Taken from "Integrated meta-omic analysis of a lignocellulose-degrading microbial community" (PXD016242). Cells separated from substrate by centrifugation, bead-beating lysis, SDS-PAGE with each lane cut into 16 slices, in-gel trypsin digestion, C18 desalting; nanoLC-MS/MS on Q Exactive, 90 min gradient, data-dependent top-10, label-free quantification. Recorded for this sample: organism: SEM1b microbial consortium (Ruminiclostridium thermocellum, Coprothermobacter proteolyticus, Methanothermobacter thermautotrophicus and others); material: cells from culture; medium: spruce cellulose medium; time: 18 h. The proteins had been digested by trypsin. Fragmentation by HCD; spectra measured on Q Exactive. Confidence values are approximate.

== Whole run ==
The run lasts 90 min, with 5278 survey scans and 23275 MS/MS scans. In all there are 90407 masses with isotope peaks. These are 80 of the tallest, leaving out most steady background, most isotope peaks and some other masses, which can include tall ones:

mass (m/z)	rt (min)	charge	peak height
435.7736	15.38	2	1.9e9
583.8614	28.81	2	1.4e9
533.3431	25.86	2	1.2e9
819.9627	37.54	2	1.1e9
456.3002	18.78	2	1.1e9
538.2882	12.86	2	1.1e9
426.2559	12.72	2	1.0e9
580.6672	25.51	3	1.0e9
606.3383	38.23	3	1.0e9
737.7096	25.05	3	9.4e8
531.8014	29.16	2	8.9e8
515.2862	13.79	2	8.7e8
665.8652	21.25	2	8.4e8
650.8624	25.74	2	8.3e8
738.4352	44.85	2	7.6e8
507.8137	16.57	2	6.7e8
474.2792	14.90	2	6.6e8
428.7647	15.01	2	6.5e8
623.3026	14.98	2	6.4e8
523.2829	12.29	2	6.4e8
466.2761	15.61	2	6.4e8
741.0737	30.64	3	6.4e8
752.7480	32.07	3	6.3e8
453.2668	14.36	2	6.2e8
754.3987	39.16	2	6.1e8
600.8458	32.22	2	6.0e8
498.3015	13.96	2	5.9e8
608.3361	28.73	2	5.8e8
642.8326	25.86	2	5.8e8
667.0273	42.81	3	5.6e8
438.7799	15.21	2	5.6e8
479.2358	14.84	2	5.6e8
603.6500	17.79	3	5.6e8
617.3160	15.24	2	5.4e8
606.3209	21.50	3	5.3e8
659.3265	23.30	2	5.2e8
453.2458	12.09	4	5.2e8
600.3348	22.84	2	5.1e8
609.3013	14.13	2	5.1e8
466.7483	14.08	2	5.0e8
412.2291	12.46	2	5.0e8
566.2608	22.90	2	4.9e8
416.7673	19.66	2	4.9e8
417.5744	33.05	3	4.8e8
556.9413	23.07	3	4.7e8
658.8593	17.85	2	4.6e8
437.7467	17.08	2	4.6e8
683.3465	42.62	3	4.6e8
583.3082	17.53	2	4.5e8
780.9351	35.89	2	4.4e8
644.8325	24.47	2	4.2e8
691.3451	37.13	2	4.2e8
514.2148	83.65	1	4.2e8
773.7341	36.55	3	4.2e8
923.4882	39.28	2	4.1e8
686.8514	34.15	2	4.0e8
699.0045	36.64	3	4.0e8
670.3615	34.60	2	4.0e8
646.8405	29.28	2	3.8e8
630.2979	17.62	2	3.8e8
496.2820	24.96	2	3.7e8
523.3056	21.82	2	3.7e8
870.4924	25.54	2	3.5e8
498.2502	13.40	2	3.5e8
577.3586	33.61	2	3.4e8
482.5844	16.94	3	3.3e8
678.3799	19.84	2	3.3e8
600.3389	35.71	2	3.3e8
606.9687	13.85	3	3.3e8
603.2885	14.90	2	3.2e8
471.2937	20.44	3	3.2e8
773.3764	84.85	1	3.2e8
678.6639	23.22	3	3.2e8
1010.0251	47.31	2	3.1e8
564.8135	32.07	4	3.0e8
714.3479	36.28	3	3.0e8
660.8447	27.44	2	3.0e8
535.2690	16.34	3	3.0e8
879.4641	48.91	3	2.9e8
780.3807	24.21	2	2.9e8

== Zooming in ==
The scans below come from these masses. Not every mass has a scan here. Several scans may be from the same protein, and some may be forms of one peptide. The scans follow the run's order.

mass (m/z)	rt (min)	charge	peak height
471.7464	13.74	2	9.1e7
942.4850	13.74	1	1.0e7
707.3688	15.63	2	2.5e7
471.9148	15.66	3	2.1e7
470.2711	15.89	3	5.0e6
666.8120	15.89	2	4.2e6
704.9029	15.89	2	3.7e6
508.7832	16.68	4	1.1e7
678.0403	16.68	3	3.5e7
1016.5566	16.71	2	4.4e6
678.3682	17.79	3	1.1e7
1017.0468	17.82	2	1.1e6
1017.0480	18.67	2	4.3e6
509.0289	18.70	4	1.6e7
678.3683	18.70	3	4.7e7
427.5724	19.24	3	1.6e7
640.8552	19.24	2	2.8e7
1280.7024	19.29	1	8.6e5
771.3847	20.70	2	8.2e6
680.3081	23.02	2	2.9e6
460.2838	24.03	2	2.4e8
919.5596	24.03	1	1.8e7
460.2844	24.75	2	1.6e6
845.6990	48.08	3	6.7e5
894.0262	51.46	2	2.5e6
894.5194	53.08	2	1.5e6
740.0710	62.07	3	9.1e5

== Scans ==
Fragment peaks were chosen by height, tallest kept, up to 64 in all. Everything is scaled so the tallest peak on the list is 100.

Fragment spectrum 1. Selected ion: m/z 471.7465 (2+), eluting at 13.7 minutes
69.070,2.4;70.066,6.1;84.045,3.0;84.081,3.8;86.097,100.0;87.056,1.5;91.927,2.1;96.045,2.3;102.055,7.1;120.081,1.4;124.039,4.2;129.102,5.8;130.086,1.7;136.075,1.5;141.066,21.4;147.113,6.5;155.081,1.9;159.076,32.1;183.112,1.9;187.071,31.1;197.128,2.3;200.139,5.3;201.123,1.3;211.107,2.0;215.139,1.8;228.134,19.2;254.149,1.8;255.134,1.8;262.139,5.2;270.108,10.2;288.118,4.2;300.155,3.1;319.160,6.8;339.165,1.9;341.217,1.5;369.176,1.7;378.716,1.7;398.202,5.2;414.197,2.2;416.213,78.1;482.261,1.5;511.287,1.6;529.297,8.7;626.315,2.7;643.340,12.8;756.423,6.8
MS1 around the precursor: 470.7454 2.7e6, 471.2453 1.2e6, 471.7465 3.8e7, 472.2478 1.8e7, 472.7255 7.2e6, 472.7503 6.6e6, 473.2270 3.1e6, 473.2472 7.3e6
Possible identities:
* GEINIPGDK (99%)
Source protein: 3-phosphoshikimate 1-carboxyvinyltransferase (aroA, A3DGD9, Acetivibrio thermocellus)
Assignments:
69.070,2.4 "?";70.066,6.1 "P immonium";84.045,3.0 "E-H2O immonium";84.081,3.8 "K-NH3 immonium";86.097,100.0 "L/I immonium";87.056,1.5 "N immonium";91.927,2.1 "?";96.045,2.3 "?";102.055,7.1 "E immonium";120.081,1.4 "?";124.039,4.2 "?";129.102,5.8 "y1-H2O";130.086,1.7 "y1-NH3";136.075,1.5 "?";141.066,21.4 "?";147.113,6.5 "y1";155.081,1.9 "internal PG";159.076,32.1 "a2";183.112,1.9 "?";187.071,31.1 "b2";197.128,2.3 "?";200.139,5.3 "internal IN-CO";201.123,1.3 "?";211.107,2.0 "?";215.139,1.8 "?";228.134,19.2 "internal IN";254.149,1.8 "?";255.134,1.8 "?";262.139,5.2 "y2";270.108,10.2 "internal PGD";288.118,4.2 "?";300.155,3.1 "b3";319.160,6.8 "y3";339.165,1.9 "?";341.217,1.5 "internal INI";369.176,1.7 "?";378.716,1.7 "y7++";398.202,5.2 "y4-H2O";414.197,2.2 "b4";416.213,78.1 "y4";482.261,1.5 "?";511.287,1.6 "y5-H2O";529.297,8.7 "y5";626.315,2.7 "y6-NH3";643.340,12.8 "y6";756.423,6.8 "y7"

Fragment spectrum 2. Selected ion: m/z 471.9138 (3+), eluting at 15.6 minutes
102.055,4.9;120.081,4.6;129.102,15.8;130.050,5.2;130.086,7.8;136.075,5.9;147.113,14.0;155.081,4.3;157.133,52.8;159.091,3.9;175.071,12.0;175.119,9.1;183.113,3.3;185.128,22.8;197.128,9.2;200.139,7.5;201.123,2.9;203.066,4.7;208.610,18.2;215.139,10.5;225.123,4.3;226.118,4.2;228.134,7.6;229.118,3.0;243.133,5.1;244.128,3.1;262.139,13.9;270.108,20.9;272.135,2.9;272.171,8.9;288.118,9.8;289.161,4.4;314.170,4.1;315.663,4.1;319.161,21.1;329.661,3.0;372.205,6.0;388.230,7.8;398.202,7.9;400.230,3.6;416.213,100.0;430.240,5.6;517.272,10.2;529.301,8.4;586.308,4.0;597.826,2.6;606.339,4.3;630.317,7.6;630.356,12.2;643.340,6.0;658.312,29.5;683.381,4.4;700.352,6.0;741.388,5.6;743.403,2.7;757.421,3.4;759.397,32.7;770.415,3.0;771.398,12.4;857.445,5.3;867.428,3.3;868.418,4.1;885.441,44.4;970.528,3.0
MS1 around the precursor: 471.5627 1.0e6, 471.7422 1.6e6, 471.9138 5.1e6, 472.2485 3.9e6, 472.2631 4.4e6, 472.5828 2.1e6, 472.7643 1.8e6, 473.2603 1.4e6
Against scan 1, this peptide measures about 471.24 Da heavier. The peaks in common include that scan's y1, y2, y3, y4, y5 and y6. Moved by the same mass: that scan's b2 to 658.312 (b6 here), b3 to 771.398 (b7 here), b4 to 885.441 (b8 here).
Possible identities:
* DSLRGEINIPGDK (99%)
Source protein: 3-phosphoshikimate 1-carboxyvinyltransferase (aroA, A3DGD9, Acetivibrio thermocellus)
Assignments:
102.055,4.9 "E immonium";120.081,4.6 "?";129.102,15.8 "y1-H2O";130.050,5.2 "?";130.086,7.8 "y1-NH3";136.075,5.9 "?";147.113,14.0 "y1";155.081,4.3 "internal PG";157.133,52.8 "?";159.091,3.9 "?";175.071,12.0 "a2";175.119,9.1 "?";183.113,3.3 "internal SL-H2O";185.128,22.8 "?";197.128,9.2 "?";200.139,7.5 "internal IN-CO";201.123,2.9 "internal SL";203.066,4.7 "b2";208.610,18.2 "y4++";215.139,10.5 "internal EI-CO";225.123,4.3 "internal EI-H2O";226.118,4.2 "?";228.134,7.6 "internal IN";229.118,3.0 "?";243.133,5.1 "internal EI";244.128,3.1 "y2-H2O";262.139,13.9 "y2";270.108,20.9 "internal PGD";272.135,2.9 "?";272.171,8.9 "?";288.118,9.8 "?";289.161,4.4 "?";314.170,4.1 "?";315.663,4.1 "?";319.161,21.1 "y3";329.661,3.0 "b6++";372.205,6.0 "?";388.230,7.8 "?";398.202,7.9 "y4-H2O";400.230,3.6 "?";416.213,100.0 "y4";430.240,5.6 "?";517.272,10.2 "?";529.301,8.4 "y5";586.308,4.0 "?";597.826,2.6 "y11-NH3++";606.339,4.3 "y11++";630.317,7.6 "a6";630.356,12.2 "?";643.340,6.0 "y6";658.312,29.5 "b6";683.381,4.4 "?";700.352,6.0 "?";741.388,5.6 "?";743.403,2.7 "a7";757.421,3.4 "?";759.397,32.7 "?";770.415,3.0 "?";771.398,12.4 "b7";857.445,5.3 "a8";867.428,3.3 "b8-H2O";868.418,4.1 "b8-NH3";885.441,44.4 "b8";970.528,3.0 "?"
Likely co-fragmented peptide: AIELEVNR, charge 2, m/z 472.26; its peaks: y1 175.119, b2 185.128, y2 289.161, b3 314.170, y3 388.230, y4 517.272, y5 630.356, y6 759.397

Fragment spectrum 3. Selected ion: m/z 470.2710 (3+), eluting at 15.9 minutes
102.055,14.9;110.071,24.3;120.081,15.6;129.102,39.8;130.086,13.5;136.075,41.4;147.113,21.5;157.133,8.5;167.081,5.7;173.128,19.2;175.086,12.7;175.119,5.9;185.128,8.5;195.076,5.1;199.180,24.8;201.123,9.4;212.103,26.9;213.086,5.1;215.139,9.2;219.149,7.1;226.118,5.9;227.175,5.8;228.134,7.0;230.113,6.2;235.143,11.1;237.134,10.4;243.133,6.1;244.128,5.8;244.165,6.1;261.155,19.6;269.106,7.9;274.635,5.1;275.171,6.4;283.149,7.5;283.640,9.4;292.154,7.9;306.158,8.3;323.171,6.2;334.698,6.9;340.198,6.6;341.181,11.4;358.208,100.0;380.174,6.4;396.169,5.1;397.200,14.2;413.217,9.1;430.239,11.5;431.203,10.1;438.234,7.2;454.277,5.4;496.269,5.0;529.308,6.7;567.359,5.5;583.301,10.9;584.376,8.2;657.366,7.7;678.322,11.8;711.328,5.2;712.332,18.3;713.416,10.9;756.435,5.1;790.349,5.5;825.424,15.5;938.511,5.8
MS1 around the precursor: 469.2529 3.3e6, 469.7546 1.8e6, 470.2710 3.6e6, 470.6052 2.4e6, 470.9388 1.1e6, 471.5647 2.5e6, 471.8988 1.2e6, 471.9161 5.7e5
Possible identities:
* KMHVSIEILPNK (99%)
Source protein: 3-phosphoshikimate 1-carboxyvinyltransferase (aroA, A3DGD9, Acetivibrio thermocellus)
Assignments:
102.055,14.9 "E immonium";110.071,24.3 "H immonium";120.081,15.6 "?";129.102,39.8 "y1-H2O";130.086,13.5 "y1-NH3";136.075,41.4 "?";147.113,21.5 "y1";157.133,8.5 "?";167.081,5.7 "?";173.128,19.2 "internal SI-CO";175.086,12.7 "?";175.119,5.9 "?";185.128,8.5 "?";195.076,5.1 "?";199.180,24.8 "internal IL-CO";201.123,9.4 "internal SI";212.103,26.9 "internal PN";213.086,5.1 "?";215.139,9.2 "internal IE-CO";219.149,7.1 "?";226.118,5.9 "?";227.175,5.8 "internal IL";228.134,7.0 "?";230.113,6.2 "?";235.143,11.1 "?";237.134,10.4 "internal HV";243.133,6.1 "internal IE";244.128,5.8 "y2-NH3";244.165,6.1 "?";261.155,19.6 "y2";269.106,7.9 "internal MH";274.635,5.1 "?";275.171,6.4 "?";283.149,7.5 "b5-H2O++";283.640,9.4 "b5-NH3++";292.154,7.9 "b5++";306.158,8.3 "?";323.171,6.2 "?";334.698,6.9 "?";340.198,6.6 "y3-H2O";341.181,11.4 "y3-NH3";358.208,100.0 "y3";380.174,6.4 "b3-NH3";396.169,5.1 "?";397.200,14.2 "b3";413.217,9.1 "b7++";430.239,11.5 "?";431.203,10.1 "?";438.234,7.2 "?";454.277,5.4 "?";496.269,5.0 "b4";529.308,6.7 "?";567.359,5.5 "?";583.301,10.9 "b5";584.376,8.2 "y5";657.366,7.7 "?";678.322,11.8 "?";711.328,5.2 "?";712.332,18.3 "?";713.416,10.9 "y6";756.435,5.1 "?";790.349,5.5 "?";825.424,15.5 "b7";938.511,5.8 "b8"

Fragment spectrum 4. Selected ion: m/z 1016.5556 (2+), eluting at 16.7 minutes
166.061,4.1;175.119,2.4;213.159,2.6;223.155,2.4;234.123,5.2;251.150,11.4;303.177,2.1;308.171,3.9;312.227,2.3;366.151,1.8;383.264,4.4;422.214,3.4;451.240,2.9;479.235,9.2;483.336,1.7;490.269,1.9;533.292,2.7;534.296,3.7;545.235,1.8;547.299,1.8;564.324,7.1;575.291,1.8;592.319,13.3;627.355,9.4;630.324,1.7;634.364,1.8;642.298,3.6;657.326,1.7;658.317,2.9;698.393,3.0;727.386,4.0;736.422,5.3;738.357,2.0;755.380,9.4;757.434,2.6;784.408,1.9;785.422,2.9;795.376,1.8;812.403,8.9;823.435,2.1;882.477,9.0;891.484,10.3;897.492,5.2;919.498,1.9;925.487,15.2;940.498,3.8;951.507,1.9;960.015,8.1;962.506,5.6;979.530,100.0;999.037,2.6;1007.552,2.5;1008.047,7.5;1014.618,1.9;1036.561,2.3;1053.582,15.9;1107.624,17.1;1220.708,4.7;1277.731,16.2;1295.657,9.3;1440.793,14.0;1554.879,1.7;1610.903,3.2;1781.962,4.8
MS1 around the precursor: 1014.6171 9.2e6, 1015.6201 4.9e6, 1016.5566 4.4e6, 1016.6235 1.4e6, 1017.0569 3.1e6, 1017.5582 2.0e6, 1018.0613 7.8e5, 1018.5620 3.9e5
Possible identities:
* IHGNGLYGLKPPSAPLNAGR (99%)
Source protein: 3-phosphoshikimate 1-carboxyvinyltransferase (aroA, A3DGD9, Acetivibrio thermocellus)
Assignments:
166.061,4.1 "?";175.119,2.4 "y1";213.159,2.6 "?";223.155,2.4 "a2";234.123,5.2 "?";251.150,11.4 "b2";303.177,2.1 "y3";308.171,3.9 "b3";312.227,2.3 "?";366.151,1.8 "internal HGNG";383.264,4.4 "?";422.214,3.4 "b4";451.240,2.9 "a5";479.235,9.2 "b5";483.336,1.7 "?";490.269,1.9 "y10++";533.292,2.7 "?";534.296,3.7 "?";545.235,1.8 "?";547.299,1.8 "?";564.324,7.1 "a6";575.291,1.8 "b6-NH3";592.319,13.3 "b6";627.355,9.4 "y6";630.324,1.7 "?";634.364,1.8 "?";642.298,3.6 "?";657.326,1.7 "?";658.317,2.9 "?";698.393,3.0 "y7";727.386,4.0 "a7";736.422,5.3 "?";738.357,2.0 "b7-NH3";755.380,9.4 "b7";757.434,2.6 "?";784.408,1.9 "a8";785.422,2.9 "y8";795.376,1.8 "b8-NH3";812.403,8.9 "b8";823.435,2.1 "?";882.477,9.0 "y9";891.484,10.3 "y18++";897.492,5.2 "a9";919.498,1.9 "?";925.487,15.2 "b9";940.498,3.8 "?";951.507,1.9 "y19-NH3++";960.015,8.1 "y19++";962.506,5.6 "y10-NH3";979.530,100.0 "y10";999.037,2.6 "?";1007.552,2.5 "p-H2O++";1008.047,7.5 "p-NH3++";1014.618,1.9 "?";1036.561,2.3 "b10-NH3";1053.582,15.9 "b10";1107.624,17.1 "y11";1220.708,4.7 "y12";1277.731,16.2 "y13";1295.657,9.3 "?";1440.793,14.0 "y14";1554.879,1.7 "?";1610.903,3.2 "y16";1781.962,4.8 "y18"

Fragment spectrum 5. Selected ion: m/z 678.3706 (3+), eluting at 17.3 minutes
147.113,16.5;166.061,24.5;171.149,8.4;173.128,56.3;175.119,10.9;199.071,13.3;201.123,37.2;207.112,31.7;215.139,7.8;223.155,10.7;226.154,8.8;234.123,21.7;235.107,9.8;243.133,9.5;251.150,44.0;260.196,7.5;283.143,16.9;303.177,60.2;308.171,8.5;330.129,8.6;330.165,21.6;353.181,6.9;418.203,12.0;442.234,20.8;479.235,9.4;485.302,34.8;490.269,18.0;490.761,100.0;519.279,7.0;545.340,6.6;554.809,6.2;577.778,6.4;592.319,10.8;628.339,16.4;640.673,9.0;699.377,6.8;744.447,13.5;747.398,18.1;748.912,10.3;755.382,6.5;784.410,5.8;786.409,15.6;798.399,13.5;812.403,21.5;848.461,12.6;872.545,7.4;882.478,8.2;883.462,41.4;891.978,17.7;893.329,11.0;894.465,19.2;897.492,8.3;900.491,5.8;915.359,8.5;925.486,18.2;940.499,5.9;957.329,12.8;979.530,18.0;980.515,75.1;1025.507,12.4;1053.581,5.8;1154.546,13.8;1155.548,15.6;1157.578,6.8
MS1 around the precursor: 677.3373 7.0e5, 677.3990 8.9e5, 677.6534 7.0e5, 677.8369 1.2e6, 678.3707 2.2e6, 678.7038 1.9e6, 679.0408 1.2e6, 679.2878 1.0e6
Compared with scan 4, this peptide measures about 0.99 Da heavier. Shared peaks include that scan's b5, b6, b7, b8, b9, b10, y1 and y3. Moved by the same mass: scan 4's y6 to 628.339, y7 to 699.377, y8 to 786.409, y9 to 883.462, y10 to 980.515.
Possible identities:
* IHGNGLYGLKPPSAPLN[+0.9840]AGR (99%)
Source protein: 3-phosphoshikimate 1-carboxyvinyltransferase (aroA, A3DGD9, Acetivibrio thermocellus)
Assignments:
147.113,16.5 "?";166.061,24.5 "?";171.149,8.4 "?";173.128,56.3 "?";175.119,10.9 "y1";199.071,13.3 "?";201.123,37.2 "?";207.112,31.7 "?";215.139,7.8 "?";223.155,10.7 "a2";226.154,8.8 "internal KP";234.123,21.7 "?";235.107,9.8 "?";243.133,9.5 "?";251.150,44.0 "b2";260.196,7.5 "?";283.143,16.9 "?";303.177,60.2 "y3";308.171,8.5 "b3";330.129,8.6 "?";330.165,21.6 "?";353.181,6.9 "internal PPSA";418.203,12.0 "y4";442.234,20.8 "y9++";479.235,9.4 "b5";485.302,34.8 "?";490.269,18.0 "?";490.761,100.0 "y10++";519.279,7.0 "?";545.340,6.6 "?";554.809,6.2 "y11++";577.778,6.4 "?";592.319,10.8 "b6";628.339,16.4 "y6";640.673,9.0 "y19+++";699.377,6.8 "y7";744.447,13.5 "?";747.398,18.1 "?";748.912,10.3 "?";755.382,6.5 "b7";784.410,5.8 "a8";786.409,15.6 "y8";798.399,13.5 "?";812.403,21.5 "b8";848.461,12.6 "?";872.545,7.4 "?";882.478,8.2 "?";883.462,41.4 "y9";891.978,17.7 "y18++";893.329,11.0 "?";894.465,19.2 "?";897.492,8.3 "a9";900.491,5.8 "?";915.359,8.5 "?";925.486,18.2 "b9";940.499,5.9 "?";957.329,12.8 "?";979.530,18.0 "?";980.515,75.1 "y10";1025.507,12.4 "?";1053.581,5.8 "b10";1154.546,13.8 "?";1155.548,15.6 "?";1157.578,6.8 "?"

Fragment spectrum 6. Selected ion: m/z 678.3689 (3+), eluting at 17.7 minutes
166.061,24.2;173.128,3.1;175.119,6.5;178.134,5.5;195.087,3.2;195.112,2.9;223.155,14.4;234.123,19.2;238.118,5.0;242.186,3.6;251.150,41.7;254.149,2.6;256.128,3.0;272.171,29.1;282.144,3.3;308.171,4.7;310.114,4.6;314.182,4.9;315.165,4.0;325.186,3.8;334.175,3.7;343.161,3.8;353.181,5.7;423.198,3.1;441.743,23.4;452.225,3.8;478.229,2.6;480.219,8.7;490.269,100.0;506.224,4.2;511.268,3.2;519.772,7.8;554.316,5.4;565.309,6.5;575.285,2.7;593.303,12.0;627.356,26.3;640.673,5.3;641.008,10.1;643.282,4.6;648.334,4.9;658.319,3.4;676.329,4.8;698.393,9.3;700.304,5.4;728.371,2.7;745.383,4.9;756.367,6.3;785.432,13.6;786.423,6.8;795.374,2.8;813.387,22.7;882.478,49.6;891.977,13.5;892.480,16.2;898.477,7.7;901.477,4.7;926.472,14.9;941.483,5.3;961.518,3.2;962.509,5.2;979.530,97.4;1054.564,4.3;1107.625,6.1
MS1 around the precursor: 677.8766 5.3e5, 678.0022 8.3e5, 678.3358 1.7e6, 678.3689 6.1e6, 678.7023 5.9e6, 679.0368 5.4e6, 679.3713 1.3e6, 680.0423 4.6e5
Same precursor as scan 5 and at about the same time. A modification may sit on another residue here, which would move the fragments between the two sites. Recurring here: that scan's b2, b3, y1, y18++ and y19+++.
Possible identities:
* IHGN[+0.9840]GLYGLKPPSAPLNAGR (98%)
Source protein: 3-phosphoshikimate 1-carboxyvinyltransferase (aroA, A3DGD9, Acetivibrio thermocellus)
Assignments:
166.061,24.2 "?";173.128,3.1 "?";175.119,6.5 "y1";178.134,5.5 "?";195.087,3.2 "internal HG";195.112,2.9 "internal PP";223.155,14.4 "a2";234.123,19.2 "?";238.118,5.0 "internal PSA-H2O";242.186,3.6 "internal LK";251.150,41.7 "b2";254.149,2.6 "?";256.128,3.0 "internal PSA";272.171,29.1 "?";282.144,3.3 "internal PPS";308.171,4.7 "b3";310.114,4.6 "internal HGN[+0.9840]";314.182,4.9 "y6++";315.165,4.0 "?";325.186,3.8 "internal PLN";334.175,3.7 "internal GLY";343.161,3.8 "internal GN[+0.9840]GL";353.181,5.7 "internal PPSA";423.198,3.1 "b4";441.743,23.4 "y9++";452.225,3.8 "a5";478.229,2.6 "?";480.219,8.7 "b5";490.269,100.0 "y10++";506.224,4.2 "?";511.268,3.2 "?";519.772,7.8 "?";554.316,5.4 "y11++";565.309,6.5 "a6";575.285,2.7 "?";593.303,12.0 "b6";627.356,26.3 "y6";640.673,5.3 "y19+++";641.008,10.1 "y19+++ isotope";643.282,4.6 "?";648.334,4.9 "?";658.319,3.4 "?";676.329,4.8 "?";698.393,9.3 "y7";700.304,5.4 "?";728.371,2.7 "a7";745.383,4.9 "?";756.367,6.3 "b7";785.432,13.6 "y8";786.423,6.8 "?";795.374,2.8 "b8-H2O";813.387,22.7 "b8";882.478,49.6 "y9";891.977,13.5 "y18++";892.480,16.2 "b18-H2O++";898.477,7.7 "a9";901.477,4.7 "b18++";926.472,14.9 "b9";941.483,5.3 "?";961.518,3.2 "y10-H2O";962.509,5.2 "y10-NH3";979.530,97.4 "y10";1054.564,4.3 "b10";1107.625,6.1 "y11"

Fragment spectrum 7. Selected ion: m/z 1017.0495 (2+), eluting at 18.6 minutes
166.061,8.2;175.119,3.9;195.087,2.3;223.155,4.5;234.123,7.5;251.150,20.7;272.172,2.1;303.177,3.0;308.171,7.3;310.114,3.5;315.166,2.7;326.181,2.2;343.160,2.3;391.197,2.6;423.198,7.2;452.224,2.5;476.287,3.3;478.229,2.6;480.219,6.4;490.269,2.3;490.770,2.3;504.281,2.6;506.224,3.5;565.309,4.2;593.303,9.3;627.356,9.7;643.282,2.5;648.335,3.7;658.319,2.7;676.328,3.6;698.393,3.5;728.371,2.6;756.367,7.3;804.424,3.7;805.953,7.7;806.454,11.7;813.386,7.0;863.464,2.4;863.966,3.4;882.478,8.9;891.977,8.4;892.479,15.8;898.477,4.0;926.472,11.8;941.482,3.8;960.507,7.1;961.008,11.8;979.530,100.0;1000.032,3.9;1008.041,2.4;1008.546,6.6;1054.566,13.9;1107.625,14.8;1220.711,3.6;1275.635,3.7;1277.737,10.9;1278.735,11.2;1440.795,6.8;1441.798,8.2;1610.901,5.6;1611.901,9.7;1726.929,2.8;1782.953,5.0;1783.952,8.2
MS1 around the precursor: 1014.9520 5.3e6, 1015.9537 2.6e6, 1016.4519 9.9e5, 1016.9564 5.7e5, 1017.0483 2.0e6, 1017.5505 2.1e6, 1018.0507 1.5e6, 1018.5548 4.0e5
Same neutral mass as scan 6, in a different charge state. Recurring here: that scan's y1, y6, y7, y9, y10, y10++, y11 and y18++.
Possible identities:
* IHGN[+0.9840]GLYGLKPPSAPLNAGR (99%)
Source protein: 3-phosphoshikimate 1-carboxyvinyltransferase (aroA, A3DGD9, Acetivibrio thermocellus)
Assignments:
166.061,8.2 "?";175.119,3.9 "y1";195.087,2.3 "internal HG";223.155,4.5 "a2";234.123,7.5 "?";251.150,20.7 "b2";272.172,2.1 "?";303.177,3.0 "y3";308.171,7.3 "b3";310.114,3.5 "internal HGN[+0.9840]";315.166,2.7 "?";326.181,2.2 "?";343.160,2.3 "internal GN[+0.9840]GL";391.197,2.6 "internal GLYG";423.198,7.2 "b4";452.224,2.5 "a5";476.287,3.3 "?";478.229,2.6 "?";480.219,6.4 "b5";490.269,2.3 "y10++";490.770,2.3 "y10++ isotope";504.281,2.6 "?";506.224,3.5 "?";565.309,4.2 "a6";593.303,9.3 "b6";627.356,9.7 "y6";643.282,2.5 "?";648.335,3.7 "?";658.319,2.7 "?";676.328,3.6 "?";698.393,3.5 "y7";728.371,2.6 "a7";756.367,7.3 "b7";804.424,3.7 "?";805.953,7.7 "y16++";806.454,11.7 "y16++ isotope";813.386,7.0 "b8";863.464,2.4 "y17++";863.966,3.4 "y17++ isotope";882.478,8.9 "y9";891.977,8.4 "y18++";892.479,15.8 "b18-H2O++";898.477,4.0 "a9";926.472,11.8 "b9";941.482,3.8 "?";960.507,7.1 "y19++";961.008,11.8 "y19++ isotope";979.530,100.0 "y10";1000.032,3.9 "?";1008.041,2.4 "p-H2O++";1008.546,6.6 "?";1054.566,13.9 "b10";1107.625,14.8 "y11";1220.711,3.6 "y12";1275.635,3.7 "?";1277.737,10.9 "y13";1278.735,11.2 "y13 isotope";1440.795,6.8 "y14";1441.798,8.2 "y14 isotope";1610.901,5.6 "y16";1611.901,9.7 "y16 isotope";1726.929,2.8 "?";1782.953,5.0 "y18";1783.952,8.2 "b18-H2O"

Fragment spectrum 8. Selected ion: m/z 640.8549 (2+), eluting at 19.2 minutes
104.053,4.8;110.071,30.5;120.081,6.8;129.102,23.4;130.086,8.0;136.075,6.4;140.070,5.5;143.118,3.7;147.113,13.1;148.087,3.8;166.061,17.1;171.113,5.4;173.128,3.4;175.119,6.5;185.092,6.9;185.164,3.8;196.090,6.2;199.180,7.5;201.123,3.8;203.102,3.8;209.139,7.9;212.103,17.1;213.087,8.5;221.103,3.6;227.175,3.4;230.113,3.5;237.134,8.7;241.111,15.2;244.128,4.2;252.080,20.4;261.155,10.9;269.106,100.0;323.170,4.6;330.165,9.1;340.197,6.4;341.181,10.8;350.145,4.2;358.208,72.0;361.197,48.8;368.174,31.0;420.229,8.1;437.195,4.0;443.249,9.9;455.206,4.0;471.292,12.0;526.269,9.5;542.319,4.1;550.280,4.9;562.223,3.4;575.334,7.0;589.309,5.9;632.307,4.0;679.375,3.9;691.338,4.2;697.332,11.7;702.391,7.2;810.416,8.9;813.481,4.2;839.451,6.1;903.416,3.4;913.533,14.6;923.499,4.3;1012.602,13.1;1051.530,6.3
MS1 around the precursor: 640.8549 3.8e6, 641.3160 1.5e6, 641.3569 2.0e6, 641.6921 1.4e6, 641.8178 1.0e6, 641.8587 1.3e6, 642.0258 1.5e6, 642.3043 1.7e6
Against scan 3, this peptide measures about 128.10 Da lighter. Recurring here: scan 3's y1, y2 and y3. Shifted by that mass: scan 3's b3 to 269.106 (b2 here), b4 to 368.174 (b3 here), b5 to 455.206 (b4 here), b7 to 697.332 (b6 here), b8 to 810.416 (b7 here).
Possible identities:
* MHVSIEILPNK (99%)
Source protein: 3-phosphoshikimate 1-carboxyvinyltransferase (aroA, A3DGD9, Acetivibrio thermocellus)
Assignments:
104.053,4.8 "M immonium";110.071,30.5 "H immonium";120.081,6.8 "?";129.102,23.4 "y1-H2O";130.086,8.0 "y1-NH3";136.075,6.4 "?";140.070,5.5 "?";143.118,3.7 "?";147.113,13.1 "y1";148.087,3.8 "?";166.061,17.1 "?";171.113,5.4 "?";173.128,3.4 "internal SI-CO";175.119,6.5 "?";185.092,6.9 "?";185.164,3.8 "?";196.090,6.2 "?";199.180,7.5 "internal IL-CO";201.123,3.8 "internal SI";203.102,3.8 "?";209.139,7.9 "internal HV-CO";212.103,17.1 "internal PN";213.087,8.5 "?";221.103,3.6 "?";227.175,3.4 "internal IL";230.113,3.5 "?";237.134,8.7 "internal HV";241.111,15.2 "a2";244.128,4.2 "y2-NH3";252.080,20.4 "?";261.155,10.9 "y2";269.106,100.0 "b2";323.170,4.6 "?";330.165,9.1 "internal SIE";340.197,6.4 "y3-H2O";341.181,10.8 "y3-NH3";350.145,4.2 "?";358.208,72.0 "y3";361.197,48.8 "?";368.174,31.0 "b3";420.229,8.1 "?";437.195,4.0 "b4-H2O";443.249,9.9 "internal SIEI";455.206,4.0 "b4";471.292,12.0 "y4";526.269,9.5 "?";542.319,4.1 "?";550.280,4.9 "b5-H2O";562.223,3.4 "?";575.334,7.0 "y10++";589.309,5.9 "?";632.307,4.0 "?";679.375,3.9 "?";691.338,4.2 "?";697.332,11.7 "b6";702.391,7.2 "?";810.416,8.9 "b7";813.481,4.2 "?";839.451,6.1 "?";903.416,3.4 "?";913.533,14.6 "y8";923.499,4.3 "b8";1012.602,13.1 "y9";1051.530,6.3 "?"

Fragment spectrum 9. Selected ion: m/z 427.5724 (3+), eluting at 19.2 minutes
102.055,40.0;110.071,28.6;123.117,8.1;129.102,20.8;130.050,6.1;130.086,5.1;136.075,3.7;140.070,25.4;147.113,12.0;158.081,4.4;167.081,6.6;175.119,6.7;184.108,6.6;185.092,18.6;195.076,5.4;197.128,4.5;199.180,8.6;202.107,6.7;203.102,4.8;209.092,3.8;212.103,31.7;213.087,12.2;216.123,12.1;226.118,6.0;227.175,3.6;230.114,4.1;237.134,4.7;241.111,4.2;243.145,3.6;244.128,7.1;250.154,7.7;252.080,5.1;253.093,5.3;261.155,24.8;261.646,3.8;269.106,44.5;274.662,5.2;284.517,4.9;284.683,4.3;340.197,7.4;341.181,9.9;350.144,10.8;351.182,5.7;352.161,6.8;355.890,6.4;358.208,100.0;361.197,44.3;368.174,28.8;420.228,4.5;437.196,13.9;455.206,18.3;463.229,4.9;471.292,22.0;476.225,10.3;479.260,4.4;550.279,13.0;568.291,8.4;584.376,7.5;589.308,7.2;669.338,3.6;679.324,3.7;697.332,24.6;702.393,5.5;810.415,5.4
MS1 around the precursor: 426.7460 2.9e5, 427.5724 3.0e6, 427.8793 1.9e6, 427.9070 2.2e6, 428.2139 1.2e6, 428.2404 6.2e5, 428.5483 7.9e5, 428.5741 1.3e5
Same neutral mass as scan 8, at another charge and at about the same time. Recurring here: that scan's b3, b4, b6, b7, y1, y2, y3 and y4.
Possible identities:
* MHVSIEILPNK (99%)
Source protein: 3-phosphoshikimate 1-carboxyvinyltransferase (aroA, A3DGD9, Acetivibrio thermocellus)
Assignments:
102.055,40.0 "E immonium";110.071,28.6 "H immonium";123.117,8.1 "?";129.102,20.8 "y1-H2O";130.050,6.1 "?";130.086,5.1 "y1-NH3";136.075,3.7 "?";140.070,25.4 "?";147.113,12.0 "y1";158.081,4.4 "?";167.081,6.6 "?";175.119,6.7 "?";184.108,6.6 "internal PN-CO";185.092,18.6 "?";195.076,5.4 "?";197.128,4.5 "?";199.180,8.6 "internal IL-CO";202.107,6.7 "?";203.102,4.8 "?";209.092,3.8 "?";212.103,31.7 "internal PN";213.087,12.2 "?";216.123,12.1 "?";226.118,6.0 "?";227.175,3.6 "internal IL";230.114,4.1 "?";237.134,4.7 "internal HV";241.111,4.2 "a2";243.145,3.6 "y2-H2O";244.128,7.1 "y2-NH3";250.154,7.7 "?";252.080,5.1 "?";253.093,5.3 "?";261.155,24.8 "y2";261.646,3.8 "?";269.106,44.5 "b2";274.662,5.2 "?";284.517,4.9 "?";284.683,4.3 "?";340.197,7.4 "y3-H2O";341.181,9.9 "y3-NH3";350.144,10.8 "?";351.182,5.7 "?";352.161,6.8 "?";355.890,6.4 "?";358.208,100.0 "y3";361.197,44.3 "?";368.174,28.8 "b3";420.228,4.5 "?";437.196,13.9 "b4-H2O";455.206,18.3 "b4";463.229,4.9 "?";471.292,22.0 "y4";476.225,10.3 "?";479.260,4.4 "?";550.279,13.0 "b5-H2O";568.291,8.4 "b5";584.376,7.5 "y5";589.308,7.2 "?";669.338,3.6 "a6";679.324,3.7 "b6-H2O";697.332,24.6 "b6";702.393,5.5 "?";810.415,5.4 "b7"

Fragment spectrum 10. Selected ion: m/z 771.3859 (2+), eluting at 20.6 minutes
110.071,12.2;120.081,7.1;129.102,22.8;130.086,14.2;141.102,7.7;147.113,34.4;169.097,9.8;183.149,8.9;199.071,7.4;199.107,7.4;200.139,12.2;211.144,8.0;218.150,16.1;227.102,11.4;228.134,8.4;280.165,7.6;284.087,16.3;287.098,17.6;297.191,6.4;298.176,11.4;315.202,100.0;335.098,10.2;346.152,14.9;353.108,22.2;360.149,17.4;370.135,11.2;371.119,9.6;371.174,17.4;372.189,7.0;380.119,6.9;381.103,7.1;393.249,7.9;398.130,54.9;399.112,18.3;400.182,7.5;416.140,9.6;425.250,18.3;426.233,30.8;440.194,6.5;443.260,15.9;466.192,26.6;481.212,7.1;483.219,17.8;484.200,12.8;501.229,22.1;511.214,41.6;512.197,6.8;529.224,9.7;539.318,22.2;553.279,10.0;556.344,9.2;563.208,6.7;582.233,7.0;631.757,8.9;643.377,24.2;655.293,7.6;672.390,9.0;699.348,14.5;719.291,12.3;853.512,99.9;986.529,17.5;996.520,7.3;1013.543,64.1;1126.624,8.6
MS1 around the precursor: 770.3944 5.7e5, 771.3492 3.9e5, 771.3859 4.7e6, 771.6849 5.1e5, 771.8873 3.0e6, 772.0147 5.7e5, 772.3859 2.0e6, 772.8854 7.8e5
Possible identities:
* EN[+0.9840]GNIC[+57.0215]PLSIQPAK (98%)
Source protein: 3-phosphoshikimate 1-carboxyvinyltransferase (aroA, A3DGD9, Acetivibrio thermocellus)
Assignments:
110.071,12.2 "?";120.081,7.1 "?";129.102,22.8 "y1-H2O";130.086,14.2 "y1-NH3";141.102,7.7 "internal PA-CO";147.113,34.4 "y1";169.097,9.8 "internal PA";183.149,8.9 "internal PL-CO";199.071,7.4 "?";199.107,7.4 "?";200.139,12.2 "y2-H2O";211.144,8.0 "internal PL";218.150,16.1 "y2";227.102,11.4 "?";228.134,8.4 "internal NI";280.165,7.6 "?";284.087,16.3 "b3-H2O";287.098,17.6 "internal N[+0.9840]GN";297.191,6.4 "y3-H2O";298.176,11.4 "y3-NH3";315.202,100.0 "y3";335.098,10.2 "?";346.152,14.9 "?";353.108,22.2 "?";360.149,17.4 "?";370.135,11.2 "?";371.119,9.6 "?";371.174,17.4 "internal IC[+57.0215]P";372.189,7.0 "?";380.119,6.9 "?";381.103,7.1 "?";393.249,7.9 "?";398.130,54.9 "b4-H2O";399.112,18.3 "b4-NH3";400.182,7.5 "internal N[+0.9840]GNI";416.140,9.6 "b4";425.250,18.3 "y4-H2O";426.233,30.8 "y4-NH3";440.194,6.5 "?";443.260,15.9 "y4";466.192,26.6 "?";481.212,7.1 "?";483.219,17.8 "?";484.200,12.8 "?";501.229,22.1 "a5";511.214,41.6 "b5-H2O";512.197,6.8 "b5-NH3";529.224,9.7 "b5";539.318,22.2 "y5-NH3";553.279,10.0 "?";556.344,9.2 "y5";563.208,6.7 "?";582.233,7.0 "?";631.757,8.9 "?";643.377,24.2 "y6";655.293,7.6 "?";672.390,9.0 "?";699.348,14.5 "?";719.291,12.3 "?";853.512,99.9 "y8";986.529,17.5 "?";996.520,7.3 "y9-NH3";1013.543,64.1 "y9";1126.624,8.6 "y10"

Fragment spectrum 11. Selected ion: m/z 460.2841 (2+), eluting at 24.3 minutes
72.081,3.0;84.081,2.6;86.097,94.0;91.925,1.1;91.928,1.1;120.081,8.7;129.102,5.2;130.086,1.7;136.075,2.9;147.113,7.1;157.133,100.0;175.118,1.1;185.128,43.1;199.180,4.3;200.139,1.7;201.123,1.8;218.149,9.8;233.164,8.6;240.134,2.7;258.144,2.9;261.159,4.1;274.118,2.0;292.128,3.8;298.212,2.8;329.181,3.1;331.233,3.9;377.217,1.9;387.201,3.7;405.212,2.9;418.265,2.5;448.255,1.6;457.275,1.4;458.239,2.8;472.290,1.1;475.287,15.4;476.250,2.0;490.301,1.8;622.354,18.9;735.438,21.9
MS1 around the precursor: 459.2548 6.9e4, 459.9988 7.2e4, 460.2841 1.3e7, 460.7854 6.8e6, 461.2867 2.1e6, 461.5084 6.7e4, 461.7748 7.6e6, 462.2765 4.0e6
Possible identities:
* AILFGSLAK (99%)
Source protein: 3-phosphoshikimate 1-carboxyvinyltransferase (aroA, A3DGD9, Acetivibrio thermocellus)
Assignments:
72.081,3.0 "?";84.081,2.6 "K-NH3 immonium";86.097,94.0 "L/I immonium";91.925,1.1 "?";91.928,1.1 "?";120.081,8.7 "F immonium";129.102,5.2 "y1-H2O";130.086,1.7 "y1-NH3";136.075,2.9 "?";147.113,7.1 "y1";157.133,100.0 "a2";175.118,1.1 "?";185.128,43.1 "b2";199.180,4.3 "?";200.139,1.7 "y2-H2O";201.123,1.8 "y2-NH3";218.149,9.8 "y2";233.164,8.6 "internal LF-CO";240.134,2.7 "internal GSL-H2O";258.144,2.9 "internal GSL";261.159,4.1 "internal LF";274.118,2.0 "internal FGS-H2O";292.128,3.8 "internal FGS";298.212,2.8 "b3";329.181,3.1 "internal GSLA";331.233,3.9 "y3";377.217,1.9 "?";387.201,3.7 "?";405.212,2.9 "internal LFGS";418.265,2.5 "y4";448.255,1.6 "?";457.275,1.4 "y5-H2O";458.239,2.8 "?";472.290,1.1 "?";475.287,15.4 "y5";476.250,2.0 "?";490.301,1.8 "?";622.354,18.9 "y6";735.438,21.9 "y7"

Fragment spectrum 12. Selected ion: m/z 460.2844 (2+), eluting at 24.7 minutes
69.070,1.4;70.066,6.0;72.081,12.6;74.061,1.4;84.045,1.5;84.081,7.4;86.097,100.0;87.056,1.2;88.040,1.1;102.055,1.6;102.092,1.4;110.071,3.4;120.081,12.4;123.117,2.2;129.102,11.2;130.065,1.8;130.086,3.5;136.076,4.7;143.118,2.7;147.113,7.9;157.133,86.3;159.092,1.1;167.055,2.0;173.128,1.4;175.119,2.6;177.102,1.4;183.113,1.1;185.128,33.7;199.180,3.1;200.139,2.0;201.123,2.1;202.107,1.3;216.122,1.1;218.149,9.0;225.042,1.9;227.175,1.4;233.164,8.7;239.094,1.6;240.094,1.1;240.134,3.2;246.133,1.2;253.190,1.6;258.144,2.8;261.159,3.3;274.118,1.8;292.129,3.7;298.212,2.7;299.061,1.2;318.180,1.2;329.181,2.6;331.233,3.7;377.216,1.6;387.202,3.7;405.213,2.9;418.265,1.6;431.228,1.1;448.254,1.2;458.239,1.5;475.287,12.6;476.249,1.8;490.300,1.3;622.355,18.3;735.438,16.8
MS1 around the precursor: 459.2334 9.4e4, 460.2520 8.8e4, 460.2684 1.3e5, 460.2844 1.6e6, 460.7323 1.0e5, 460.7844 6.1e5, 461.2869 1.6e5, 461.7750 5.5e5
The same precursor as scan 11 and at about the same time. Recurring here: scan 11's b3, y1, y2, y3, y4, y5, y6 and y7.
Possible identities:
* AILFGSLAK (99%)
Source protein: 3-phosphoshikimate 1-carboxyvinyltransferase (aroA, A3DGD9, Acetivibrio thermocellus)
Assignments:
69.070,1.4 "?";70.066,6.0 "?";72.081,12.6 "?";74.061,1.4 "?";84.045,1.5 "?";84.081,7.4 "K-NH3 immonium";86.097,100.0 "L/I immonium";87.056,1.2 "?";88.040,1.1 "?";102.055,1.6 "?";102.092,1.4 "?";110.071,3.4 "?";120.081,12.4 "F immonium";123.117,2.2 "?";129.102,11.2 "y1-H2O";130.065,1.8 "?";130.086,3.5 "y1-NH3";136.076,4.7 "?";143.118,2.7 "?";147.113,7.9 "y1";157.133,86.3 "a2";159.092,1.1 "?";167.055,2.0 "?";173.128,1.4 "?";175.119,2.6 "?";177.102,1.4 "?";183.113,1.1 "?";185.128,33.7 "b2";199.180,3.1 "internal IL-CO";200.139,2.0 "y2-H2O";201.123,2.1 "y2-NH3";202.107,1.3 "?";216.122,1.1 "?";218.149,9.0 "y2";225.042,1.9 "?";227.175,1.4 "internal IL";233.164,8.7 "internal LF-CO";239.094,1.6 "?";240.094,1.1 "?";240.134,3.2 "internal GSL-H2O";246.133,1.2 "?";253.190,1.6 "?";258.144,2.8 "internal GSL";261.159,3.3 "internal LF";274.118,1.8 "internal FGS-H2O";292.129,3.7 "internal FGS";298.212,2.7 "b3";299.061,1.2 "?";318.180,1.2 "internal LFG";329.181,2.6 "internal GSLA";331.233,3.7 "y3";377.216,1.6 "?";387.202,3.7 "?";405.213,2.9 "internal LFGS";418.265,1.6 "y4";431.228,1.1 "?";448.254,1.2 "?";458.239,1.5 "?";475.287,12.6 "y5";476.249,1.8 "?";490.300,1.3 "?";622.355,18.3 "y6";735.438,16.8 "y7"

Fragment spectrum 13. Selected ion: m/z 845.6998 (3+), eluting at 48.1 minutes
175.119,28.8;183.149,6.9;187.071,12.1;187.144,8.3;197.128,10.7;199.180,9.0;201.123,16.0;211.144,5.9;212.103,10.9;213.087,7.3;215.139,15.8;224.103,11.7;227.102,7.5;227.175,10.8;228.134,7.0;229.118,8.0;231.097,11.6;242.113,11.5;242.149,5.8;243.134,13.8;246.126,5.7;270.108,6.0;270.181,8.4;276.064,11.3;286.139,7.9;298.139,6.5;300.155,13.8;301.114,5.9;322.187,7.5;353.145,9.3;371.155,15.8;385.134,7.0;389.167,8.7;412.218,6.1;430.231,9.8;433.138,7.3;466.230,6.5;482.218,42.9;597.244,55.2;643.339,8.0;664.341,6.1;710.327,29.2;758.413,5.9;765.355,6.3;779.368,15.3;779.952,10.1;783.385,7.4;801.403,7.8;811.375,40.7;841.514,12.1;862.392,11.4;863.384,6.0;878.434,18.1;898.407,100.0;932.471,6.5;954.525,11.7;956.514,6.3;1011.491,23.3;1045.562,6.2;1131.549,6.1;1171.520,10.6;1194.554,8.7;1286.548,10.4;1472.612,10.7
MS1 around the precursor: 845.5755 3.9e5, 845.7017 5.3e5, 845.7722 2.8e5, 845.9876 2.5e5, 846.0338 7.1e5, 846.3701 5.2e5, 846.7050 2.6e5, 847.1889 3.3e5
Possible identities:
* GTTEIEGLMMGEDC[+57.0215]LSTIDC[+57.0215]FR (99%)
Source protein: 3-phosphoshikimate 1-carboxyvinyltransferase (aroA, A3DGD9, Acetivibrio thermocellus)
Assignments:
175.119,28.8 "y1";183.149,6.9 "?";187.071,12.1 "internal EG";187.144,8.3 "internal TI-CO";197.128,10.7 "internal TI-H2O";199.180,9.0 "?";201.123,16.0 "internal LS";211.144,5.9 "?";212.103,10.9 "?";213.087,7.3 "internal TE-H2O";215.139,15.8 "internal TI";224.103,11.7 "?";227.102,7.5 "?";227.175,10.8 "?";228.134,7.0 "?";229.118,8.0 "internal ID";231.097,11.6 "internal TE";242.113,11.5 "b3-H2O";242.149,5.8 "?";243.134,13.8 "internal EI";246.126,5.7 "?";270.108,6.0 "?";270.181,8.4 "?";276.064,11.3 "internal DC[+57.0215]";286.139,7.9 "?";298.139,6.5 "?";300.155,13.8 "internal IEG";301.114,5.9 "?";322.187,7.5 "y2";353.145,9.3 "?";371.155,15.8 "b4-H2O";385.134,7.0 "?";389.167,8.7 "b4";412.218,6.1 "?";430.231,9.8 "?";433.138,7.3 "internal MGED";466.230,6.5 "?";482.218,42.9 "y3";597.244,55.2 "y4";643.339,8.0 "?";664.341,6.1 "?";710.327,29.2 "y5";758.413,5.9 "?";765.355,6.3 "?";779.368,15.3 "?";779.952,10.1 "?";783.385,7.4 "b8-H2O";801.403,7.8 "b8";811.375,40.7 "y6";841.514,12.1 "?";862.392,11.4 "?";863.384,6.0 "?";878.434,18.1 "?";898.407,100.0 "y7";932.471,6.5 "?";954.525,11.7 "?";956.514,6.3 "?";1011.491,23.3 "y8";1045.562,6.2 "?";1131.549,6.1 "?";1171.520,10.6 "y9";1194.554,8.7 "?";1286.548,10.4 "y10";1472.612,10.7 "y12"

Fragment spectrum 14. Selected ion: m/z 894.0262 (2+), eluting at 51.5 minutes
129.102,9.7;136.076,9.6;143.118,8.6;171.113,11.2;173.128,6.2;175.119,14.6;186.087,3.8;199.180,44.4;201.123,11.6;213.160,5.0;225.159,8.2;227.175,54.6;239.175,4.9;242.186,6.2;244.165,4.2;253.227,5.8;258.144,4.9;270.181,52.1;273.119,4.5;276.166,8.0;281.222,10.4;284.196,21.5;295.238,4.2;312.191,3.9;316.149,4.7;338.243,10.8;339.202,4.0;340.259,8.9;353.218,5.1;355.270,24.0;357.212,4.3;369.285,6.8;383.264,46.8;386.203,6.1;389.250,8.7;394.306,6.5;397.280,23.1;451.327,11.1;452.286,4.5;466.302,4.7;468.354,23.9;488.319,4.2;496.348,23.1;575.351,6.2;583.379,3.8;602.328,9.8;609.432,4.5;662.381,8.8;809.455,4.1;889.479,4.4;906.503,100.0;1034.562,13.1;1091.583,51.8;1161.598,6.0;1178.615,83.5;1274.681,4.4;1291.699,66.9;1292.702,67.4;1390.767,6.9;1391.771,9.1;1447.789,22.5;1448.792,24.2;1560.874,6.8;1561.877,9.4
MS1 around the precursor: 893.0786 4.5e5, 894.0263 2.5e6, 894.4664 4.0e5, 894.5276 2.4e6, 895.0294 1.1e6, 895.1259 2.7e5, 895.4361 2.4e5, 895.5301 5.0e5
Possible identities:
* LLLGVLSGQPFSSVLTR (99%)
Source protein: 3-phosphoshikimate 1-carboxyvinyltransferase (aroA, A3DGD9, Acetivibrio thermocellus)
Assignments:
129.102,9.7 "?";136.076,9.6 "?";143.118,8.6 "internal LG-CO";171.113,11.2 "internal LG";173.128,6.2 "internal LS-CO";175.119,14.6 "y1";186.087,3.8 "internal GQ";199.180,44.4 "a2";201.123,11.6 "internal LS";213.160,5.0 "internal VL";225.159,8.2 "?";227.175,54.6 "b2";239.175,4.9 "?";242.186,6.2 "?";244.165,4.2 "?";253.227,5.8 "?";258.144,4.9 "internal LSG";270.181,52.1 "internal LGV";273.119,4.5 "internal SGQ";276.166,8.0 "y2";281.222,10.4 "?";284.196,21.5 "internal LLG";295.238,4.2 "?";312.191,3.9 "?";316.149,4.7 "?";338.243,10.8 "?";339.202,4.0 "?";340.259,8.9 "b3";353.218,5.1 "?";355.270,24.0 "?";357.212,4.3 "internal GVLS";369.285,6.8 "a4";383.264,46.8 "internal LLGV";386.203,6.1 "internal LSGQ";389.250,8.7 "y3";394.306,6.5 "?";397.280,23.1 "b4";451.327,11.1 "?";452.286,4.5 "?";466.302,4.7 "?";468.354,23.9 "a5";488.319,4.2 "y4";496.348,23.1 "b5";575.351,6.2 "y5";583.379,3.8 "?";602.328,9.8 "?";609.432,4.5 "b6";662.381,8.8 "y6";809.455,4.1 "y7";889.479,4.4 "y8-NH3";906.503,100.0 "y8";1034.562,13.1 "y9";1091.583,51.8 "y10";1161.598,6.0 "y11-NH3";1178.615,83.5 "y11";1274.681,4.4 "y12-NH3";1291.699,66.9 "y12";1292.702,67.4 "y12 isotope";1390.767,6.9 "y13";1391.771,9.1 "y13 isotope";1447.789,22.5 "y14";1448.792,24.2 "y14 isotope";1560.874,6.8 "y15";1561.877,9.4 "y15 isotope"

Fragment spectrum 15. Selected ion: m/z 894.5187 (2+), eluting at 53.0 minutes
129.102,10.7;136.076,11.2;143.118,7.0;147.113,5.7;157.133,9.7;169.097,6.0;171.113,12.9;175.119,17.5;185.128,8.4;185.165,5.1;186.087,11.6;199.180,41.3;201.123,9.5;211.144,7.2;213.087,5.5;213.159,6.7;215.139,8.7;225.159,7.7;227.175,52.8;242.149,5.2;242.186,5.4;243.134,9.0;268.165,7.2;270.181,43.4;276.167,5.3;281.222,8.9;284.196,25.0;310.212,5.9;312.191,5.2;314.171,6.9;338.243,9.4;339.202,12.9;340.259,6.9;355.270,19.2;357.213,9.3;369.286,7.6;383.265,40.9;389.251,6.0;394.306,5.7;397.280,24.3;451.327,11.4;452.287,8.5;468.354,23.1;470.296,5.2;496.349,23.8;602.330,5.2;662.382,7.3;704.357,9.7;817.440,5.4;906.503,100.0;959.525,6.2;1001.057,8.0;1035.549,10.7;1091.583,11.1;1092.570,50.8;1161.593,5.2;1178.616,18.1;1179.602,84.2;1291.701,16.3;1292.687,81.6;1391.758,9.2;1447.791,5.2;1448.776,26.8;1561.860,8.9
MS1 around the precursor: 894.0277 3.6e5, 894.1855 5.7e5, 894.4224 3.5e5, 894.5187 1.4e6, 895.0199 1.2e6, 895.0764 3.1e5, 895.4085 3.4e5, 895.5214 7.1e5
Against scan 14, the neutral mass is about 0.98 Da heavier. Recurring here: scan 14's b3, b4, b5, y1, y2, y3, y6 and y8. Moved by the same mass: scan 14's y9 to 1035.549, y10 to 1092.570, y11 to 1179.602, y12 to 1292.687, y13 to 1391.758.
Possible identities:
* LLLGVLSGQ[+0.9840]PFSSVLTR (99%)
Source protein: 3-phosphoshikimate 1-carboxyvinyltransferase (aroA, A3DGD9, Acetivibrio thermocellus)
Assignments:
129.102,10.7 "?";136.076,11.2 "?";143.118,7.0 "internal LG-CO";147.113,5.7 "?";157.133,9.7 "?";169.097,6.0 "?";171.113,12.9 "internal LG";175.119,17.5 "y1";185.128,8.4 "?";185.165,5.1 "internal VL-CO";186.087,11.6 "?";199.180,41.3 "a2";201.123,9.5 "internal LS";211.144,7.2 "?";213.087,5.5 "?";213.159,6.7 "internal VL";215.139,8.7 "internal LT";225.159,7.7 "?";227.175,52.8 "b2";242.149,5.2 "?";242.186,5.4 "?";243.134,9.0 "?";268.165,7.2 "?";270.181,43.4 "internal LGV";276.167,5.3 "y2";281.222,8.9 "?";284.196,25.0 "internal LLG";310.212,5.9 "?";312.191,5.2 "?";314.171,6.9 "?";338.243,9.4 "?";339.202,12.9 "?";340.259,6.9 "b3";355.270,19.2 "?";357.213,9.3 "internal GVLS";369.286,7.6 "a4";383.265,40.9 "internal LLGV";389.251,6.0 "y3";394.306,5.7 "?";397.280,24.3 "b4";451.327,11.4 "?";452.287,8.5 "?";468.354,23.1 "a5";470.296,5.2 "?";496.349,23.8 "b5";602.330,5.2 "?";662.382,7.3 "y6";704.357,9.7 "?";817.440,5.4 "?";906.503,100.0 "y8";959.525,6.2 "?";1001.057,8.0 "?";1035.549,10.7 "y9";1091.583,11.1 "?";1092.570,50.8 "y10";1161.593,5.2 "y11-H2O";1178.616,18.1 "?";1179.602,84.2 "y11";1291.701,16.3 "?";1292.687,81.6 "y12";1391.758,9.2 "y13";1447.791,5.2 "?";1448.776,26.8 "y14";1561.860,8.9 "y15"

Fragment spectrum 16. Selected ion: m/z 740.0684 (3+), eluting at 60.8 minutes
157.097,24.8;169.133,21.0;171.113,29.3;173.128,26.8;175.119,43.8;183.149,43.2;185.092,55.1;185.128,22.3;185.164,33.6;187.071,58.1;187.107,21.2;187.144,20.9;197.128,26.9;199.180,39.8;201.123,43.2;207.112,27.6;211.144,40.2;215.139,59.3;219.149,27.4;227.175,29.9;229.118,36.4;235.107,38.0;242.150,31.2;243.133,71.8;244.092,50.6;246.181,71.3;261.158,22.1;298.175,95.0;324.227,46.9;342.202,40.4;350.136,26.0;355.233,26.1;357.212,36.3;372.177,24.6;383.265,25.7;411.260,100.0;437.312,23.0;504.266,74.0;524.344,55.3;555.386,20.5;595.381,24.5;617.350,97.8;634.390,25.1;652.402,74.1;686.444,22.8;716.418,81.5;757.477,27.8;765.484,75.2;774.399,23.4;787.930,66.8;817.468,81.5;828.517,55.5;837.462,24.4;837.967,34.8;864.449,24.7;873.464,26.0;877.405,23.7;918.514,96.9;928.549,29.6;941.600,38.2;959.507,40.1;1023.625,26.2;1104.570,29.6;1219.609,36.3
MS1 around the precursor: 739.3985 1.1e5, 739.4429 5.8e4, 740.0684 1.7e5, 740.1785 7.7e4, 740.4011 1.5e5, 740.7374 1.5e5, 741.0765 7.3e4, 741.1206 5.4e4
Possible identities:
* SPLLIAGLYADGETTVIEEVK (99%)
Source protein: 3-phosphoshikimate 1-carboxyvinyltransferase (aroA, A3DGD9, Acetivibrio thermocellus)
Assignments:
157.097,24.8 "a2";169.133,21.0 "?";171.113,29.3 "internal GL";173.128,26.8 "internal TV-CO";175.119,43.8 "?";183.149,43.2 "internal PL-CO";185.092,55.1 "b2";185.128,22.3 "internal IA";185.164,33.6 "?";187.071,58.1 "internal AD";187.107,21.2 "?";187.144,20.9 "?";197.128,26.9 "?";199.180,39.8 "internal LL-CO";201.123,43.2 "internal TV";207.112,27.6 "internal YA-CO";211.144,40.2 "internal PL";215.139,59.3 "internal IE-CO";219.149,27.4 "?";227.175,29.9 "internal LL";229.118,36.4 "internal EV";235.107,38.0 "internal YA";242.150,31.2 "internal IAG";243.133,71.8 "internal IE";244.092,50.6 "internal ADG";246.181,71.3 "y2";261.158,22.1 "?";298.175,95.0 "b3";324.227,46.9 "internal PLL";342.202,40.4 "internal VIE";350.136,26.0 "internal YAD";355.233,26.1 "internal LIAG";357.212,36.3 "y3-H2O";372.177,24.6 "internal IEE";383.265,25.7 "a4";411.260,100.0 "b4";437.312,23.0 "internal PLLI";504.266,74.0 "y4";524.344,55.3 "b5";555.386,20.5 "?";595.381,24.5 "b6";617.350,97.8 "y5";634.390,25.1 "b7-H2O";652.402,74.1 "b7";686.444,22.8 "?";716.418,81.5 "y6";757.477,27.8 "?";765.484,75.2 "b8";774.399,23.4 "?";787.930,66.8 "?";817.468,81.5 "y7";828.517,55.5 "?";837.462,24.4 "?";837.967,34.8 "?";864.449,24.7 "?";873.464,26.0 "?";877.405,23.7 "?";918.514,96.9 "y8";928.549,29.6 "b9";941.600,38.2 "?";959.507,40.1 "?";1023.625,26.2 "?";1104.570,29.6 "y10";1219.609,36.3 "y11"

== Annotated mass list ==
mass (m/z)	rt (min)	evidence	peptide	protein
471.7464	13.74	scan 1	GEINIPGDK	aroA
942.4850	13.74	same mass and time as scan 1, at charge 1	GEINIPGDK	aroA
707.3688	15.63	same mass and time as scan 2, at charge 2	DSLRGEINIPGDK	aroA
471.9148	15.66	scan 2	DSLRGEINIPGDK	aroA
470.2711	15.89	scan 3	KMHVSIEILPNK	aroA
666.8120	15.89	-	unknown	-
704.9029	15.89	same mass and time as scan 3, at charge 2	KMHVSIEILPNK	aroA
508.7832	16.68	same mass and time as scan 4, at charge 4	IHGNGLYGLKPPSAPLNAGR	aroA
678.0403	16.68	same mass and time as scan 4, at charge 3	IHGNGLYGLKPPSAPLNAGR	aroA
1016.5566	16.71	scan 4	IHGNGLYGLKPPSAPLNAGR	aroA
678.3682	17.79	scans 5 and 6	IHGNGLYGLKPPSAPLN[+0.9840]AGR	aroA
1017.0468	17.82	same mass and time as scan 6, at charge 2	IHGN[+0.9840]GLYGLKPPSAPLNAGR	aroA
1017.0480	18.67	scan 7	IHGN[+0.9840]GLYGLKPPSAPLNAGR	aroA
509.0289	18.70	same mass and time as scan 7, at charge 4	IHGN[+0.9840]GLYGLKPPSAPLNAGR	aroA
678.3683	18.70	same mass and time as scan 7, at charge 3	IHGN[+0.9840]GLYGLKPPSAPLNAGR	aroA
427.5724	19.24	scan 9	MHVSIEILPNK	aroA
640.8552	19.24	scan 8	MHVSIEILPNK	aroA
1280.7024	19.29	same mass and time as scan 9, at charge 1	MHVSIEILPNK	aroA
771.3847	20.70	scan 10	EN[+0.9840]GNIC[+57.0215]PLSIQPAK	aroA
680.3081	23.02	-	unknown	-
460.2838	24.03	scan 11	AILFGSLAK	aroA
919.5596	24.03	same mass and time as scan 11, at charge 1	AILFGSLAK	aroA
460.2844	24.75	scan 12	AILFGSLAK	aroA
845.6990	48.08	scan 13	GTTEIEGLMMGEDC[+57.0215]LSTIDC[+57.0215]FR	aroA
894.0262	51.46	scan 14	LLLGVLSGQPFSSVLTR	aroA
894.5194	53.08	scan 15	LLLGVLSGQ[+0.9840]PFSSVLTR	aroA
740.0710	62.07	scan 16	SPLLIAGLYADGETTVIEEVK	aroA

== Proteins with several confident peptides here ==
- Scans 1, 2, 3, 4, 5, 6, 7, 8, 9, 10, 11, 12, 13, 14, 15 and 16: 10 peptides of 3-phosphoshikimate 1-carboxyvinyltransferase (aroA, A3DGD9, Acetivibrio thermocellus). These scans cover residues 7-19, 25-67, 70-89, 96-112, 139-152 and 169-189 of its 423 residues.